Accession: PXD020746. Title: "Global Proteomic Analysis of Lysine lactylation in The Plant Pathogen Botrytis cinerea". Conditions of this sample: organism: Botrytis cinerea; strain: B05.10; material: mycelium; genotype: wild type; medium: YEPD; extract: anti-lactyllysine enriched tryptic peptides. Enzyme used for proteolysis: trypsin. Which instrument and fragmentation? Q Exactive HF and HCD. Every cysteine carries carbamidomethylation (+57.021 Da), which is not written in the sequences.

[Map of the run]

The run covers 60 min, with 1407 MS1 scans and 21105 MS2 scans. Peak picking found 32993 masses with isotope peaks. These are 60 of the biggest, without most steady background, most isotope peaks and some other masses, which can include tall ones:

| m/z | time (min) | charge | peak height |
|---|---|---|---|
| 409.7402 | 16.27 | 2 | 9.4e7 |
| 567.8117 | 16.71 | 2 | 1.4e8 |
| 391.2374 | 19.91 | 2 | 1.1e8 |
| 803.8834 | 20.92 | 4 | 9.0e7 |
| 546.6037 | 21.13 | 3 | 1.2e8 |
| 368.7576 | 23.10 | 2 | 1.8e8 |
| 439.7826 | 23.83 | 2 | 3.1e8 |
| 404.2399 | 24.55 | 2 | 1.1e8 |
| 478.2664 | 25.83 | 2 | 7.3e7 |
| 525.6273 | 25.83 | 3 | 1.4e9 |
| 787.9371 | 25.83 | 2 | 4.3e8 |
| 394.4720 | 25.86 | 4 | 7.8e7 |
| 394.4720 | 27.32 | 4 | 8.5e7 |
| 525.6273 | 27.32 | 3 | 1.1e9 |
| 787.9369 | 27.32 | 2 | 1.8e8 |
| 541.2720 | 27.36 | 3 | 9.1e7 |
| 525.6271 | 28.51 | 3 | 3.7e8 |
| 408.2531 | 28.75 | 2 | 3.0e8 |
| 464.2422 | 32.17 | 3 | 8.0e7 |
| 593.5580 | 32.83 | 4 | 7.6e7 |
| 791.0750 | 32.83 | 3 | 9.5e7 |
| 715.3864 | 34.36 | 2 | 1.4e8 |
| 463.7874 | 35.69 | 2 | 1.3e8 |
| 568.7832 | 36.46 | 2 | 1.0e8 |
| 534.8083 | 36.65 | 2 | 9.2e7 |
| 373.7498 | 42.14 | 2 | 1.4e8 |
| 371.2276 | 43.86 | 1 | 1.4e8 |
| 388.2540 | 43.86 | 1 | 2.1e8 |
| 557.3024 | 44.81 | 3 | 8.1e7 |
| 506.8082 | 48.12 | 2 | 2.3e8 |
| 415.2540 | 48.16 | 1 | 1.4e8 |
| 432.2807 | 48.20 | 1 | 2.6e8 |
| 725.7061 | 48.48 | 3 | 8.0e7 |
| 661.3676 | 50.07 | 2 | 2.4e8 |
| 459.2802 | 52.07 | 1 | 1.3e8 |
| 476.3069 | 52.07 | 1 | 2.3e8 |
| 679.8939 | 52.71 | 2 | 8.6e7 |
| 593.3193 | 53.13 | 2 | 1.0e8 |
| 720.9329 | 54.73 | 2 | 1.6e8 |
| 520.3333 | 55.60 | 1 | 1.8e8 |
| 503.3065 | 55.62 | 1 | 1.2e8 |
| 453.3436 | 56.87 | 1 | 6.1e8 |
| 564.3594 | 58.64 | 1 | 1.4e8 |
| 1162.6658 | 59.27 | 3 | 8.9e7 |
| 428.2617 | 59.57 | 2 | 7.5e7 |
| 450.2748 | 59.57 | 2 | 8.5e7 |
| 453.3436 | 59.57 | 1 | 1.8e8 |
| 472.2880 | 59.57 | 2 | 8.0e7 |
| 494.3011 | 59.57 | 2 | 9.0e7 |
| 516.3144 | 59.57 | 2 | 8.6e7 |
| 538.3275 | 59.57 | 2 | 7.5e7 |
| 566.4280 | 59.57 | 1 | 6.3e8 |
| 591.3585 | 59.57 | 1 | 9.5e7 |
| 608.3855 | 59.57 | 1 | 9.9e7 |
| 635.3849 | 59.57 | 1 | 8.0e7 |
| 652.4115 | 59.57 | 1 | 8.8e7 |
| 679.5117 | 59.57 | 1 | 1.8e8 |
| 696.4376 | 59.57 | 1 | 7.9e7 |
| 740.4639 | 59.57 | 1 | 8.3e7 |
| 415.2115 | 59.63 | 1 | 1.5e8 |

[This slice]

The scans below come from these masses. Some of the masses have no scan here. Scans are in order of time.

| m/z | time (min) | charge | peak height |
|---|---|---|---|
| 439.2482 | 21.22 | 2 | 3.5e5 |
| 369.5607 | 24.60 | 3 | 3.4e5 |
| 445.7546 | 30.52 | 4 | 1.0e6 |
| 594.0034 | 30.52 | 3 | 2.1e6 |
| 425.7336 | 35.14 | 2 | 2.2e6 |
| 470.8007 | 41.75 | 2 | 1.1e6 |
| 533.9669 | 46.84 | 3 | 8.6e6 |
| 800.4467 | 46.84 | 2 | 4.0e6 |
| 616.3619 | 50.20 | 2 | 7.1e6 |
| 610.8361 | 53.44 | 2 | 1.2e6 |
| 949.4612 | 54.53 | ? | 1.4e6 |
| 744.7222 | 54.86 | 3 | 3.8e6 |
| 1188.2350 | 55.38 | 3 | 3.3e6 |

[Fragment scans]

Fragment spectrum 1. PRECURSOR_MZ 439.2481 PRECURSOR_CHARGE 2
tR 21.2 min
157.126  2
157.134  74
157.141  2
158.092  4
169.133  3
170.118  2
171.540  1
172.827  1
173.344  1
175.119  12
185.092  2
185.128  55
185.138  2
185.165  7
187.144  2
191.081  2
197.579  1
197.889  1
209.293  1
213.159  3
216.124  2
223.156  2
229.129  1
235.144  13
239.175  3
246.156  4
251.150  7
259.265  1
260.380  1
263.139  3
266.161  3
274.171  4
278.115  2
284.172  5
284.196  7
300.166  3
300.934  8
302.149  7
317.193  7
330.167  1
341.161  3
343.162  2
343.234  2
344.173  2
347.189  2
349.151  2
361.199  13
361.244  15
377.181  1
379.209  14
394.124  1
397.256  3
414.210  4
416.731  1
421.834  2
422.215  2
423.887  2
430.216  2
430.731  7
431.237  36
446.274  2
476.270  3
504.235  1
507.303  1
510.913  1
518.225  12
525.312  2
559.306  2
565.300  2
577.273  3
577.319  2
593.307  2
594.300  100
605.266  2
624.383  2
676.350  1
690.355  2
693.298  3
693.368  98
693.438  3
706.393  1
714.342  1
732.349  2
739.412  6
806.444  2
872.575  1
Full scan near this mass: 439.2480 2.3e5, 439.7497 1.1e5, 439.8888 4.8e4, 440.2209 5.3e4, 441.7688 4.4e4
Putative peptide: ALVYNAAR (confidence 99%)
Explained peaks: 175.119 y1, 246.156 y2, 317.193 y3, 431.237 y4, 216.124 y4(2+), 594.300 y5, 693.368 y6, 347.189 y6(2+), 185.128 b2, 284.196 b3, 158.092 y1-17, 229.129 y2-17, 300.166 y3-17, 414.210 y4-17, 577.273 y5-17, 157.134 a2, 430.731 precursor-17(2+), 185.165 internal LV-28, 213.159 internal LV, 235.144 internal VY-28, 263.139 internal VY, 278.115 internal YN, 349.151 internal YNA, 377.181 internal VYN

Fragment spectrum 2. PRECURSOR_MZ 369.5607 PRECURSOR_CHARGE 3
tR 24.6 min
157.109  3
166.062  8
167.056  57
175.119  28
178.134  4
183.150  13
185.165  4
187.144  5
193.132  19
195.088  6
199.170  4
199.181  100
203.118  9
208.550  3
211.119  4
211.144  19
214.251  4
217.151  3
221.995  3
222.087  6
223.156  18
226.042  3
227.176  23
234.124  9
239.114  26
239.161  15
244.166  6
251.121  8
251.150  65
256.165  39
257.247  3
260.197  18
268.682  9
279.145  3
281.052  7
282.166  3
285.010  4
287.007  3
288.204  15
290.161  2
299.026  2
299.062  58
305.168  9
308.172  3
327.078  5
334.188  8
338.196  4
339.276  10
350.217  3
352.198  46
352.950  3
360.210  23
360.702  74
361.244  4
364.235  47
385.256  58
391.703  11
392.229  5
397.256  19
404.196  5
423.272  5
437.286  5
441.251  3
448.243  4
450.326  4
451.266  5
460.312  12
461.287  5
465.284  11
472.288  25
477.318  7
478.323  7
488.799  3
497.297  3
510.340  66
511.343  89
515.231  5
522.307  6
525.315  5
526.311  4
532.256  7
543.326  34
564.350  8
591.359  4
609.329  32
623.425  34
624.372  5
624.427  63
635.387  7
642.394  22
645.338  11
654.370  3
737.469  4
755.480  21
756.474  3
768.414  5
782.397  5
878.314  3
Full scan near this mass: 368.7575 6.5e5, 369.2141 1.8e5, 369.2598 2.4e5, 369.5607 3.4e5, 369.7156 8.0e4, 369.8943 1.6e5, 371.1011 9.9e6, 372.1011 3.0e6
Putative peptide: ITHIVASPLR (confidence 98%)
Explained peaks: 175.119 y1, 288.204 y2, 385.256 y3, 193.132 y3(2+), 472.288 y4, 543.326 y5, 642.394 y6, 755.480 y7, 497.297 y9(2+), 352.198 b3, 465.284 b4, 564.350 b5, 635.387 b6, 157.109 y1-18, 525.315 y5-18, 737.469 y7-18, 334.188 b3-18, 187.144 a2, 437.286 a4, 350.217 internal HIV, 451.266 internal THIV

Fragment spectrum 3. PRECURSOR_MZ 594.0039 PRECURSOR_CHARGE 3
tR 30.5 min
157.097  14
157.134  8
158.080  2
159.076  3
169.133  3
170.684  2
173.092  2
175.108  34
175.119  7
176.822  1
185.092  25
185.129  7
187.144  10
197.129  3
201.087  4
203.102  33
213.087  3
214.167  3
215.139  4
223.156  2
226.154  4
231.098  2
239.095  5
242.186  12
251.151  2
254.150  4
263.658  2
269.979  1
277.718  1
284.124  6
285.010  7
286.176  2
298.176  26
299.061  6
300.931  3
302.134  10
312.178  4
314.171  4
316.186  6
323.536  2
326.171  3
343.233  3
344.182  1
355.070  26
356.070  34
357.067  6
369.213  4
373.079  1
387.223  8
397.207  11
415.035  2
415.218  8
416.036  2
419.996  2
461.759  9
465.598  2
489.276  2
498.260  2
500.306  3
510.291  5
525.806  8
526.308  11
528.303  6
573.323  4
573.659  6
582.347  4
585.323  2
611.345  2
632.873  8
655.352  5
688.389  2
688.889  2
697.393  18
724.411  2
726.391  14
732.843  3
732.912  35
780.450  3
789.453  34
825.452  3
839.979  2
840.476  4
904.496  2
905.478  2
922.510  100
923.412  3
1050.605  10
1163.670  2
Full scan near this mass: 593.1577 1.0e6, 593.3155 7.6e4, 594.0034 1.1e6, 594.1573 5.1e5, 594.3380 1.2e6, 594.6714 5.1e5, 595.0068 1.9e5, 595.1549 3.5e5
Putative peptide: TTLAETLKPVAEK(hib)HR (confidence 90%)
Explained peaks: 175.119 y1, 312.178 y2, 526.308 y3, 263.658 y3(2+), 655.352 y4, 726.391 y5, 825.452 y6, 922.510 y7, 461.759 y7(2+), 1050.605 y8, 525.806 y8(2+), 582.347 y9(2+), 632.873 y10(2+), 697.393 y11(2+), 732.912 y12(2+), 789.453 y13(2+), 839.979 y14(2+), 203.102 b2, 316.186 b3, 387.223 b4, 904.496 y7-18, 905.478 y7-17, 688.389 y11-18(2+), 780.450 y13-18(2+), 185.092 b2-18, 298.176 b3-18, 369.213 b4-18, 498.260 b5-18, 840.476 b8-18, 175.108 a2, 157.134 internal LA-28, 169.133 internal PV-28, 173.092 internal AE-28, 185.129 internal LA, 187.144 internal TL-28, 197.129 internal PV, 201.087 internal AE, 213.087 internal ET-18, 215.139 internal TL, 226.154 internal KP, 231.098 internal ET, 242.186 internal LK, 284.124 internal AET-18, 286.176 internal TLA, 302.134 internal AET, 314.171 internal LAE, 326.171 internal EK(hib)-18, 343.233 internal TLK, 344.182 internal EK(hib), 397.207 internal PVAE, 415.218 internal AEK(hib), 688.889 y11-18(2+) isotope

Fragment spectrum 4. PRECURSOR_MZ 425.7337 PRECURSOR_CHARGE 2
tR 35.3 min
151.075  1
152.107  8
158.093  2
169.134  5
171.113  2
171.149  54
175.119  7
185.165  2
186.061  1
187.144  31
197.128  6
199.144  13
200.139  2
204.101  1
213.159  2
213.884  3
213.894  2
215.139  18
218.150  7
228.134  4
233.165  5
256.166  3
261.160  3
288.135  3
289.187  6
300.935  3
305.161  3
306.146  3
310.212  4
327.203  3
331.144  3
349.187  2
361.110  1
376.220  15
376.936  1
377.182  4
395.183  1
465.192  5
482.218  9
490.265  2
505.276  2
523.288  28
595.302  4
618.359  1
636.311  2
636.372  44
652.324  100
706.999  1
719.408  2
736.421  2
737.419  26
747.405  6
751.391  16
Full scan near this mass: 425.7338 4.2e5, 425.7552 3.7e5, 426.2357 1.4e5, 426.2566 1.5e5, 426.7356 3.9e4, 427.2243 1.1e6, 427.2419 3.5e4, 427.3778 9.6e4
Putative peptide: VVGICFR (confidence 95%)
Explained peaks: 175.119 y1, 482.218 y3, 595.302 y4, 652.324 y5, 751.391 y6, 199.144 b2, 256.166 b3, 158.093 y1-17, 305.161 y2-17, 465.192 y3-17, 171.149 a2, 171.113 internal GI, 331.144 internal GIC

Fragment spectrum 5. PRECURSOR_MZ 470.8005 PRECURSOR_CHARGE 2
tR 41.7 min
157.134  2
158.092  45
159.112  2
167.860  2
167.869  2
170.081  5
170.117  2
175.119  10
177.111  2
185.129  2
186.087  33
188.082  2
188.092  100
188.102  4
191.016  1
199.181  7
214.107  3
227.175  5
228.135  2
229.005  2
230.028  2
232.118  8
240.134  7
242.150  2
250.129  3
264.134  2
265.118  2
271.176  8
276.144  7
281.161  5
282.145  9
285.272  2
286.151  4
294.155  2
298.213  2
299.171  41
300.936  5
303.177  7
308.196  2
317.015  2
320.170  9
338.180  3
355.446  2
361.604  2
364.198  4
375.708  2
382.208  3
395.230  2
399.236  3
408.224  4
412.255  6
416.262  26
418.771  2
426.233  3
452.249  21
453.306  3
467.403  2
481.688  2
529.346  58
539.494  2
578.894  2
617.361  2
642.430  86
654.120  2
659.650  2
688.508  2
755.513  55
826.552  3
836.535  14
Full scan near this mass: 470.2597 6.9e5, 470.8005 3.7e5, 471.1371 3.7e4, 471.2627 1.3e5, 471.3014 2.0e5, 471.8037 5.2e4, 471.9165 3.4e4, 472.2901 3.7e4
Putative peptide: NALLILQR (confidence 99%)
Explained peaks: 175.119 y1, 303.177 y2, 416.262 y3, 529.346 y4, 642.430 y5, 755.513 y6, 826.552 y7, 186.087 b2, 299.171 b3, 412.255 b4, 286.151 y2-17, 399.236 y3-17, 281.161 b3-18, 282.145 b3-17, 395.230 b4-17, 158.092 a2, 271.176 a3, 157.134 internal AL-28, 185.129 internal AL, 199.181 internal LL-28, 227.175 internal LL, 242.150 internal LQ, 298.213 internal ALL

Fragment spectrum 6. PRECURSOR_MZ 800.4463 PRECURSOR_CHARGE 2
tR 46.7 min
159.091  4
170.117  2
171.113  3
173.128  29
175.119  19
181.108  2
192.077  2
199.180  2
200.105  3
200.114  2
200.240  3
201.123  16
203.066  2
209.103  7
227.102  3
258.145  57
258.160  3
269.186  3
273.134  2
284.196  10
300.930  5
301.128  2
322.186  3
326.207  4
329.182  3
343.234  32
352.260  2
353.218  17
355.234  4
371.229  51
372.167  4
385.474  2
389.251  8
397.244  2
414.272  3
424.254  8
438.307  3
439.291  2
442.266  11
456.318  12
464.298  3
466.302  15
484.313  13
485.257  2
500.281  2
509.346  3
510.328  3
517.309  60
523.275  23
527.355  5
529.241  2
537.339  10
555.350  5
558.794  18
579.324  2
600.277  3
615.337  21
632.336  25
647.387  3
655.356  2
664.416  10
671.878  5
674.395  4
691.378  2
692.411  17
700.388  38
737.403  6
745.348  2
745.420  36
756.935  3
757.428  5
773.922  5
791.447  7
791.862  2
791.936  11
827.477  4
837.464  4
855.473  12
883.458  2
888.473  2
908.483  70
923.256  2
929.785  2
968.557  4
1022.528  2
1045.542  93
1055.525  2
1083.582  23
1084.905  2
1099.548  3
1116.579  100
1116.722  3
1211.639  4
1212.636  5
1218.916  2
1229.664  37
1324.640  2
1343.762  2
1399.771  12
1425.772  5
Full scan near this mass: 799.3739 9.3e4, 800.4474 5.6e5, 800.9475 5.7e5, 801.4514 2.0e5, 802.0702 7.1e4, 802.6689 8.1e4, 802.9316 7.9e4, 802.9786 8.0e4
Putative peptide: SIGLIAHYLDQK(hib)R (confidence 90%)
Explained peaks: 175.119 y1, 389.251 y2, 517.309 y3, 632.336 y4, 745.420 y5, 908.483 y6, 1045.542 y7, 523.275 y7(2+), 1116.579 y8, 558.794 y8(2+), 1229.664 y9, 615.337 y9(2+), 671.878 y10(2+), 1399.771 y11, 700.388 y11(2+), 756.935 y12(2+), 201.123 b2, 258.145 b3, 371.229 b4, 484.313 b5, 555.350 b6, 692.411 b7, 855.473 b8, 968.557 b9, 1083.582 b10, 1211.639 b11, 1425.772 b12, 500.281 y3-17, 1099.548 y8-17, 1212.636 y9-17, 691.378 y11-18(2+), 353.218 b4-18, 466.302 b5-18, 537.339 b6-18, 674.395 b7-18, 837.464 b8-18, 173.128 a2, 343.234 a4, 456.318 a5, 527.355 a6, 664.416 a7, 827.477 a8, 791.447 precursor-18(2+), 791.936 precursor-17(2+), 171.113 internal IG, 181.108 internal AH-28, 209.103 internal AH, 273.134 internal HY-28, 284.196 internal IGL, 301.128 internal HY, 322.186 internal IAH, 355.234 internal GLIA, 372.167 internal AHY, 529.241 internal HYLD

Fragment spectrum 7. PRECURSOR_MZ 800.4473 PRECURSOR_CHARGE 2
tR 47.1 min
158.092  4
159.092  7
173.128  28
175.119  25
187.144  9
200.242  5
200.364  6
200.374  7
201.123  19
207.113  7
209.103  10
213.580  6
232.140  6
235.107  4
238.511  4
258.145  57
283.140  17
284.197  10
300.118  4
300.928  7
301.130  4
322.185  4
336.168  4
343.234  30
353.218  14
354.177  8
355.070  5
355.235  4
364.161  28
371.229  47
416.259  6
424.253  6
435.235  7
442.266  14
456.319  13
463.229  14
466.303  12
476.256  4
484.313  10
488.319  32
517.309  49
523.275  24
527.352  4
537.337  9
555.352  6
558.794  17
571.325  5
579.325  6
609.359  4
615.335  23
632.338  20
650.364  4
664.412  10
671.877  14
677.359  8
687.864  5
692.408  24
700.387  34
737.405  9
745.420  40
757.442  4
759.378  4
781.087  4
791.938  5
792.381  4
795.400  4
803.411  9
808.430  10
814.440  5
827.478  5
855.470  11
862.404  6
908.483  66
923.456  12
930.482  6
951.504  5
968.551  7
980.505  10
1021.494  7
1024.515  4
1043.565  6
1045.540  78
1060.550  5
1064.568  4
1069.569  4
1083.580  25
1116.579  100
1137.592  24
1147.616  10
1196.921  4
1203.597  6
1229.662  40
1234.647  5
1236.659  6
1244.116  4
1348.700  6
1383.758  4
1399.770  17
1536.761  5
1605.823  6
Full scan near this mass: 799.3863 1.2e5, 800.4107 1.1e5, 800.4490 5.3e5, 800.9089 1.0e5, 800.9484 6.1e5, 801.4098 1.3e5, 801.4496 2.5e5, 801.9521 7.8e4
Same precursor as scan 6 and at about the same time. Shared peaks include scan 6's y7(2+), y8, y8(2+), y9, y9(2+), y10(2+), y11 and y11(2+).
Putative peptide: SIGLIAHYLDQK(hib)R (confidence 90%)
Explained peaks: 175.119 y1, 517.309 y3, 632.338 y4, 745.420 y5, 908.483 y6, 1045.540 y7, 523.275 y7(2+), 1116.579 y8, 558.794 y8(2+), 1229.662 y9, 615.335 y9(2+), 671.877 y10(2+), 1399.770 y11, 700.387 y11(2+), 201.123 b2, 258.145 b3, 371.229 b4, 484.313 b5, 555.352 b6, 692.408 b7, 855.470 b8, 968.551 b9, 1083.580 b10, 158.092 y1-17, 353.218 b4-18, 466.303 b5-18, 537.337 b6-18, 173.128 a2, 343.234 a4, 456.319 a5, 527.352 a6, 664.412 a7, 827.478 a8, 791.938 precursor-17(2+), 209.103 internal AH, 284.197 internal IGL, 301.130 internal HY, 322.185 internal IAH, 355.235 internal GLIA

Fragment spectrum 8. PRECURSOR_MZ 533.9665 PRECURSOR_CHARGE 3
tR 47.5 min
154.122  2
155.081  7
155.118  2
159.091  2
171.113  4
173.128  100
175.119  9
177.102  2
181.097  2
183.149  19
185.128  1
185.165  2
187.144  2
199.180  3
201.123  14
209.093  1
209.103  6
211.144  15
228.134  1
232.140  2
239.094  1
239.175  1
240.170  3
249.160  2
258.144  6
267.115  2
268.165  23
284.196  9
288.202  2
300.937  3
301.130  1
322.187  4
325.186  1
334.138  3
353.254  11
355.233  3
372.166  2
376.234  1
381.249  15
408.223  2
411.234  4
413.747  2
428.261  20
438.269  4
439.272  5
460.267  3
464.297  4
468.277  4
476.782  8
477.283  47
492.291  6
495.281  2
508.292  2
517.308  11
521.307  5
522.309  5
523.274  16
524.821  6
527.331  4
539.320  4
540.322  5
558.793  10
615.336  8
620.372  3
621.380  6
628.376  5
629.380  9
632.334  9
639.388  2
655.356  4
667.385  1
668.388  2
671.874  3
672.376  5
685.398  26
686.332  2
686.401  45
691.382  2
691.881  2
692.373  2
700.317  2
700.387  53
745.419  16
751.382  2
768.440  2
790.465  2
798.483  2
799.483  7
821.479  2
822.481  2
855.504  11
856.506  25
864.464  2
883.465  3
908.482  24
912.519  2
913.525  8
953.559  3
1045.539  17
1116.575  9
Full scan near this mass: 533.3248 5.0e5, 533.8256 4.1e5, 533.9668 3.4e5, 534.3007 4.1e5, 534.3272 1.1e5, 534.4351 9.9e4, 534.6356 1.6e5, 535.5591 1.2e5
Same neutral mass as scan 6, in a different charge state. Shared peaks include scan 6's y6, y7, y7(2+), y8, y8(2+), y9(2+), y10(2+) and y11(2+).
Putative peptide: SIGLIAHYLDQK(hib)R (confidence 85%)
Explained peaks: 175.119 y1, 517.308 y3, 632.334 y4, 745.419 y5, 908.482 y6, 1045.539 y7, 523.274 y7(2+), 1116.575 y8, 558.793 y8(2+), 615.336 y9(2+), 671.874 y10(2+), 700.387 y11(2+), 201.123 b2, 258.144 b3, 691.382 y11-18(2+), 173.128 a2, 284.196 internal IGL, 322.187 internal IAH, 355.233 internal GLIA, 372.166 internal AHY, 691.881 y11-18(2+) isotope

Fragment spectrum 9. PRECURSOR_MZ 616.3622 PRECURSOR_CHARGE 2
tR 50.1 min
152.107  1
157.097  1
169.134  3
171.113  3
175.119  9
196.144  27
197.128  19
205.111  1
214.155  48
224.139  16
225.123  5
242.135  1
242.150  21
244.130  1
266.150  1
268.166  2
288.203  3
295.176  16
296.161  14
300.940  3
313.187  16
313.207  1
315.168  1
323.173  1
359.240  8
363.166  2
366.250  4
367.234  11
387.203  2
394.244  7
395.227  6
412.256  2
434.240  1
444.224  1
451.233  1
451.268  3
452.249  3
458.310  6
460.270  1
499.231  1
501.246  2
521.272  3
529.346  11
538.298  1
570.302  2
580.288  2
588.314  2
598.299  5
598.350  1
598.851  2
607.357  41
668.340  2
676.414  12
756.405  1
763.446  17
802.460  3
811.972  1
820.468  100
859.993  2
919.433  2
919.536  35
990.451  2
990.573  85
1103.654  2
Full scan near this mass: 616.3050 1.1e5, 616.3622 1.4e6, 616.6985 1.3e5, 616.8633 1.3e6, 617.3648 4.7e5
Putative peptide: QIAVGSFAVALR (confidence 99%)
Explained peaks: 175.119 y1, 288.203 y2, 359.240 y3, 458.310 y4, 529.346 y5, 676.414 y6, 763.446 y7, 820.468 y8, 919.536 y9, 460.270 y9(2+), 990.573 y10, 1103.654 y11, 242.150 b2, 313.187 b3, 412.256 b4, 802.460 y8-18, 224.139 b2-18, 225.123 b2-17, 295.176 b3-18, 296.161 b3-17, 394.244 b4-18, 395.227 b4-17, 451.268 b5-18, 452.249 b5-17, 538.298 b6-18, 756.405 b8-18, 214.155 a2, 607.357 precursor-18(2+), 157.097 internal VG, 171.113 internal AV, 244.130 internal VGS, 315.168 internal AVGS, 363.166 internal GSFA

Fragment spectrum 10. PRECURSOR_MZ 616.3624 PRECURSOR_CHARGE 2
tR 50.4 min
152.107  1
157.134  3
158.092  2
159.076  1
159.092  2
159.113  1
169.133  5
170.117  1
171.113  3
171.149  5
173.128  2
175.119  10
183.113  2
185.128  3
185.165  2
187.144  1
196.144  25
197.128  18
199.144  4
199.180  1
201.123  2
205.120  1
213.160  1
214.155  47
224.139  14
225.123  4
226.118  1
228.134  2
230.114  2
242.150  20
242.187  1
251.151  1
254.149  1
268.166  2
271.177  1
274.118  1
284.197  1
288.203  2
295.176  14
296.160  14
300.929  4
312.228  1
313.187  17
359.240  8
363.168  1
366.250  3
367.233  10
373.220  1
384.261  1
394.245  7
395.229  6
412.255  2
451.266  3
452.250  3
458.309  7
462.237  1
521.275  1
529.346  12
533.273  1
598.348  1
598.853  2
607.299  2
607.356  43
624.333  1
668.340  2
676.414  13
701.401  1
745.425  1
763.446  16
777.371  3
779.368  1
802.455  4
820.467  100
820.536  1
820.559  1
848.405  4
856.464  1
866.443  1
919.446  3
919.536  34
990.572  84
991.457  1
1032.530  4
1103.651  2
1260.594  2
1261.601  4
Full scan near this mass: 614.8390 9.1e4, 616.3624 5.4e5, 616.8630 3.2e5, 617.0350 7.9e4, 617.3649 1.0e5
The same precursor as scan 9 and at about the same time. The peaks in common include that scan's y4, y5, y6, y7, y8, y9, y10 and y11.
Putative peptide: QIAVGSFAVALR (confidence 99%)
Explained peaks: 175.119 y1, 288.203 y2, 359.240 y3, 458.309 y4, 529.346 y5, 676.414 y6, 763.446 y7, 820.467 y8, 919.536 y9, 990.572 y10, 1103.651 y11, 242.150 b2, 313.187 b3, 412.255 b4, 158.092 y1-17, 271.177 y2-17, 373.220 y7-18(2+), 802.455 y8-18, 224.139 b2-18, 225.123 b2-17, 295.176 b3-18, 296.160 b3-17, 394.245 b4-18, 395.229 b4-17, 451.266 b5-18, 452.250 b5-17, 856.464 b9-17, 214.155 a2, 384.261 a4, 607.356 precursor-18(2+), 157.134 internal IA-28, 171.113 internal AV, 185.128 internal IA, 228.134 internal AVG, 284.197 internal IAV, 363.168 internal GSFA

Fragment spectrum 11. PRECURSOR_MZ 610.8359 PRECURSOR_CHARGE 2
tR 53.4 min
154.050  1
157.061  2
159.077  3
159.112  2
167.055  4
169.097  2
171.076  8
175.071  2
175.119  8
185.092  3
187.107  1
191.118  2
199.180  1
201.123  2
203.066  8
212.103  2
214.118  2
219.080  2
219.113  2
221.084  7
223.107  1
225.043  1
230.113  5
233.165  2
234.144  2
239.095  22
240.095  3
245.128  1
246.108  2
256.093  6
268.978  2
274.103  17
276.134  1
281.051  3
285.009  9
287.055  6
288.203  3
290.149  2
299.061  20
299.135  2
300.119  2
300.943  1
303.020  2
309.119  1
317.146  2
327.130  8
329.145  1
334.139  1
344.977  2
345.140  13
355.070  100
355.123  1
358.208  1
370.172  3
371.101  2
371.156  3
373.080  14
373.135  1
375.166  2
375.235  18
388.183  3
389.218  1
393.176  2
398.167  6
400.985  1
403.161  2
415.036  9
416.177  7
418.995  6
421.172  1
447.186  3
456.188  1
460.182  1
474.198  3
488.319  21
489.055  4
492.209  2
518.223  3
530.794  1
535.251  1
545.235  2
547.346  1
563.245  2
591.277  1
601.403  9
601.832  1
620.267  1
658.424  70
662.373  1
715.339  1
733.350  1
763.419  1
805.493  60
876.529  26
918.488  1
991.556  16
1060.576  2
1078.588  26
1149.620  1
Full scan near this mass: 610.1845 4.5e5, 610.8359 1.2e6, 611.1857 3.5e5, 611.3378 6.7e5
Putative peptide: AASDAFGLISIR (confidence 99%)
Explained peaks: 175.119 y1, 288.203 y2, 375.235 y3, 488.319 y4, 601.403 y5, 658.424 y6, 805.493 y7, 876.529 y8, 991.556 y9, 1078.588 y10, 1149.620 y11, 230.113 b3, 345.140 b4, 416.177 b5, 563.245 b6, 620.267 b7, 733.350 b8, 358.208 y3-17, 1060.576 y10-18, 530.794 y10-18(2+), 212.103 b3-18, 327.130 b4-18, 398.167 b5-18, 545.235 b6-18, 715.339 b8-18, 317.146 a4, 388.183 a5, 535.251 a6, 601.832 precursor-18(2+), 159.077 internal AS, 175.071 internal SD-28, 191.118 internal AF-28, 201.123 internal IS, 203.066 internal SD, 219.113 internal AF, 256.093 internal ASD-18, 274.103 internal ASD, 276.134 internal AFG, 334.139 internal DAF, 389.218 internal AFGL, 421.172 internal SDAF

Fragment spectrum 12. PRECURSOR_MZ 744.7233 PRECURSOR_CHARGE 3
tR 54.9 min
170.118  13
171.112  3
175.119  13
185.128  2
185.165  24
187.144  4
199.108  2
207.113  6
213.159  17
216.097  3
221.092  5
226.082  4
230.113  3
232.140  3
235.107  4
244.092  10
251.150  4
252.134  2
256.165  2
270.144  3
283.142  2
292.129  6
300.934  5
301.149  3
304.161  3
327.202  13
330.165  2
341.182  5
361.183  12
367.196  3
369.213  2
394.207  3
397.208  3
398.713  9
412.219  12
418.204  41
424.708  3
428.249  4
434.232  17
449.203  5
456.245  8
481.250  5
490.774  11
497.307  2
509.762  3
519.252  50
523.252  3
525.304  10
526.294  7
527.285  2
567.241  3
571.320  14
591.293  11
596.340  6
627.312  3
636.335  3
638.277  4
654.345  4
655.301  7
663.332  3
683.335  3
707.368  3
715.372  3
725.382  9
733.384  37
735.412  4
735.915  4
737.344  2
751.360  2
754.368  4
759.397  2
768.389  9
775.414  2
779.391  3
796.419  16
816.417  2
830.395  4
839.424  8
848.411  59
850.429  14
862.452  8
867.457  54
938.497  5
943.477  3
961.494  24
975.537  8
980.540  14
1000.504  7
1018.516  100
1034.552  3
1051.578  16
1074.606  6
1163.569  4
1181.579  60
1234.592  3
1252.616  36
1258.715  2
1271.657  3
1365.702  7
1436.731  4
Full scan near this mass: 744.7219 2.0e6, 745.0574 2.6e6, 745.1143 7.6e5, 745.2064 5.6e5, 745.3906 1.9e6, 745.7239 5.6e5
Putative peptide: IVNEPTAAAIAYGLDK(hib)TGGER (confidence 90%)
Explained peaks: 175.119 y1, 304.161 y2, 361.183 y3, 418.204 y4, 519.252 y5, 733.384 y6, 367.196 y6(2+), 848.411 y7, 424.708 y7(2+), 961.494 y8, 481.250 y8(2+), 1018.516 y9, 509.762 y9(2+), 1181.579 y10, 591.293 y10(2+), 1252.616 y11, 1365.702 y12, 1436.731 y13, 213.159 b2, 327.202 b3, 456.245 b4, 654.345 b6, 725.382 b7, 796.419 b8, 867.457 b9, 980.540 b10, 1051.578 b11, 1271.657 b13, 715.372 y6-18, 830.395 y7-18, 943.477 y8-18, 1000.504 y9-18, 1163.569 y10-18, 636.335 b6-18, 707.368 b7-18, 779.391 b8-17, 850.429 b9-17, 1034.552 b11-17, 185.165 a2, 428.249 a4, 171.112 internal GL, 185.128 internal AI, 199.108 internal PT, 207.113 internal AY-28, 216.097 internal TGG, 221.092 internal YG, 226.082 internal NE-18, 235.107 internal AY, 244.092 internal NE, 252.134 internal PTA-18, 256.165 internal AAI, 270.144 internal PTA, 292.129 internal AYG, 330.165 internal DK(hib), 341.182 internal PTAA, 412.219 internal PTAAA, 449.203 internal YGLD, 525.304 internal PTAAAI

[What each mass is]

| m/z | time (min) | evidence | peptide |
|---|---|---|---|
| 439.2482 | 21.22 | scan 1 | ALVYNAAR |
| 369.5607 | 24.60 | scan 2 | ITHIVASPLR |
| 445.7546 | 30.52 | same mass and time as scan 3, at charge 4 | TTLAETLKPVAEK(hib)HR |
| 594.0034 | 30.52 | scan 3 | TTLAETLKPVAEK(hib)HR |
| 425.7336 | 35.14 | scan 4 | VVGICFR |
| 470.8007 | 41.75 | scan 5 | NALLILQR |
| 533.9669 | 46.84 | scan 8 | SIGLIAHYLDQK(hib)R |
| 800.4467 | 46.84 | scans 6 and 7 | SIGLIAHYLDQK(hib)R |
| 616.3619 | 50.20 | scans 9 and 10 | QIAVGSFAVALR |
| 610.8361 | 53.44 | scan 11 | AASDAFGLISIR |
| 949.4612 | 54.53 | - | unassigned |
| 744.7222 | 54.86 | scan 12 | IVNEPTAAAIAYGLDK(hib)TGGER |
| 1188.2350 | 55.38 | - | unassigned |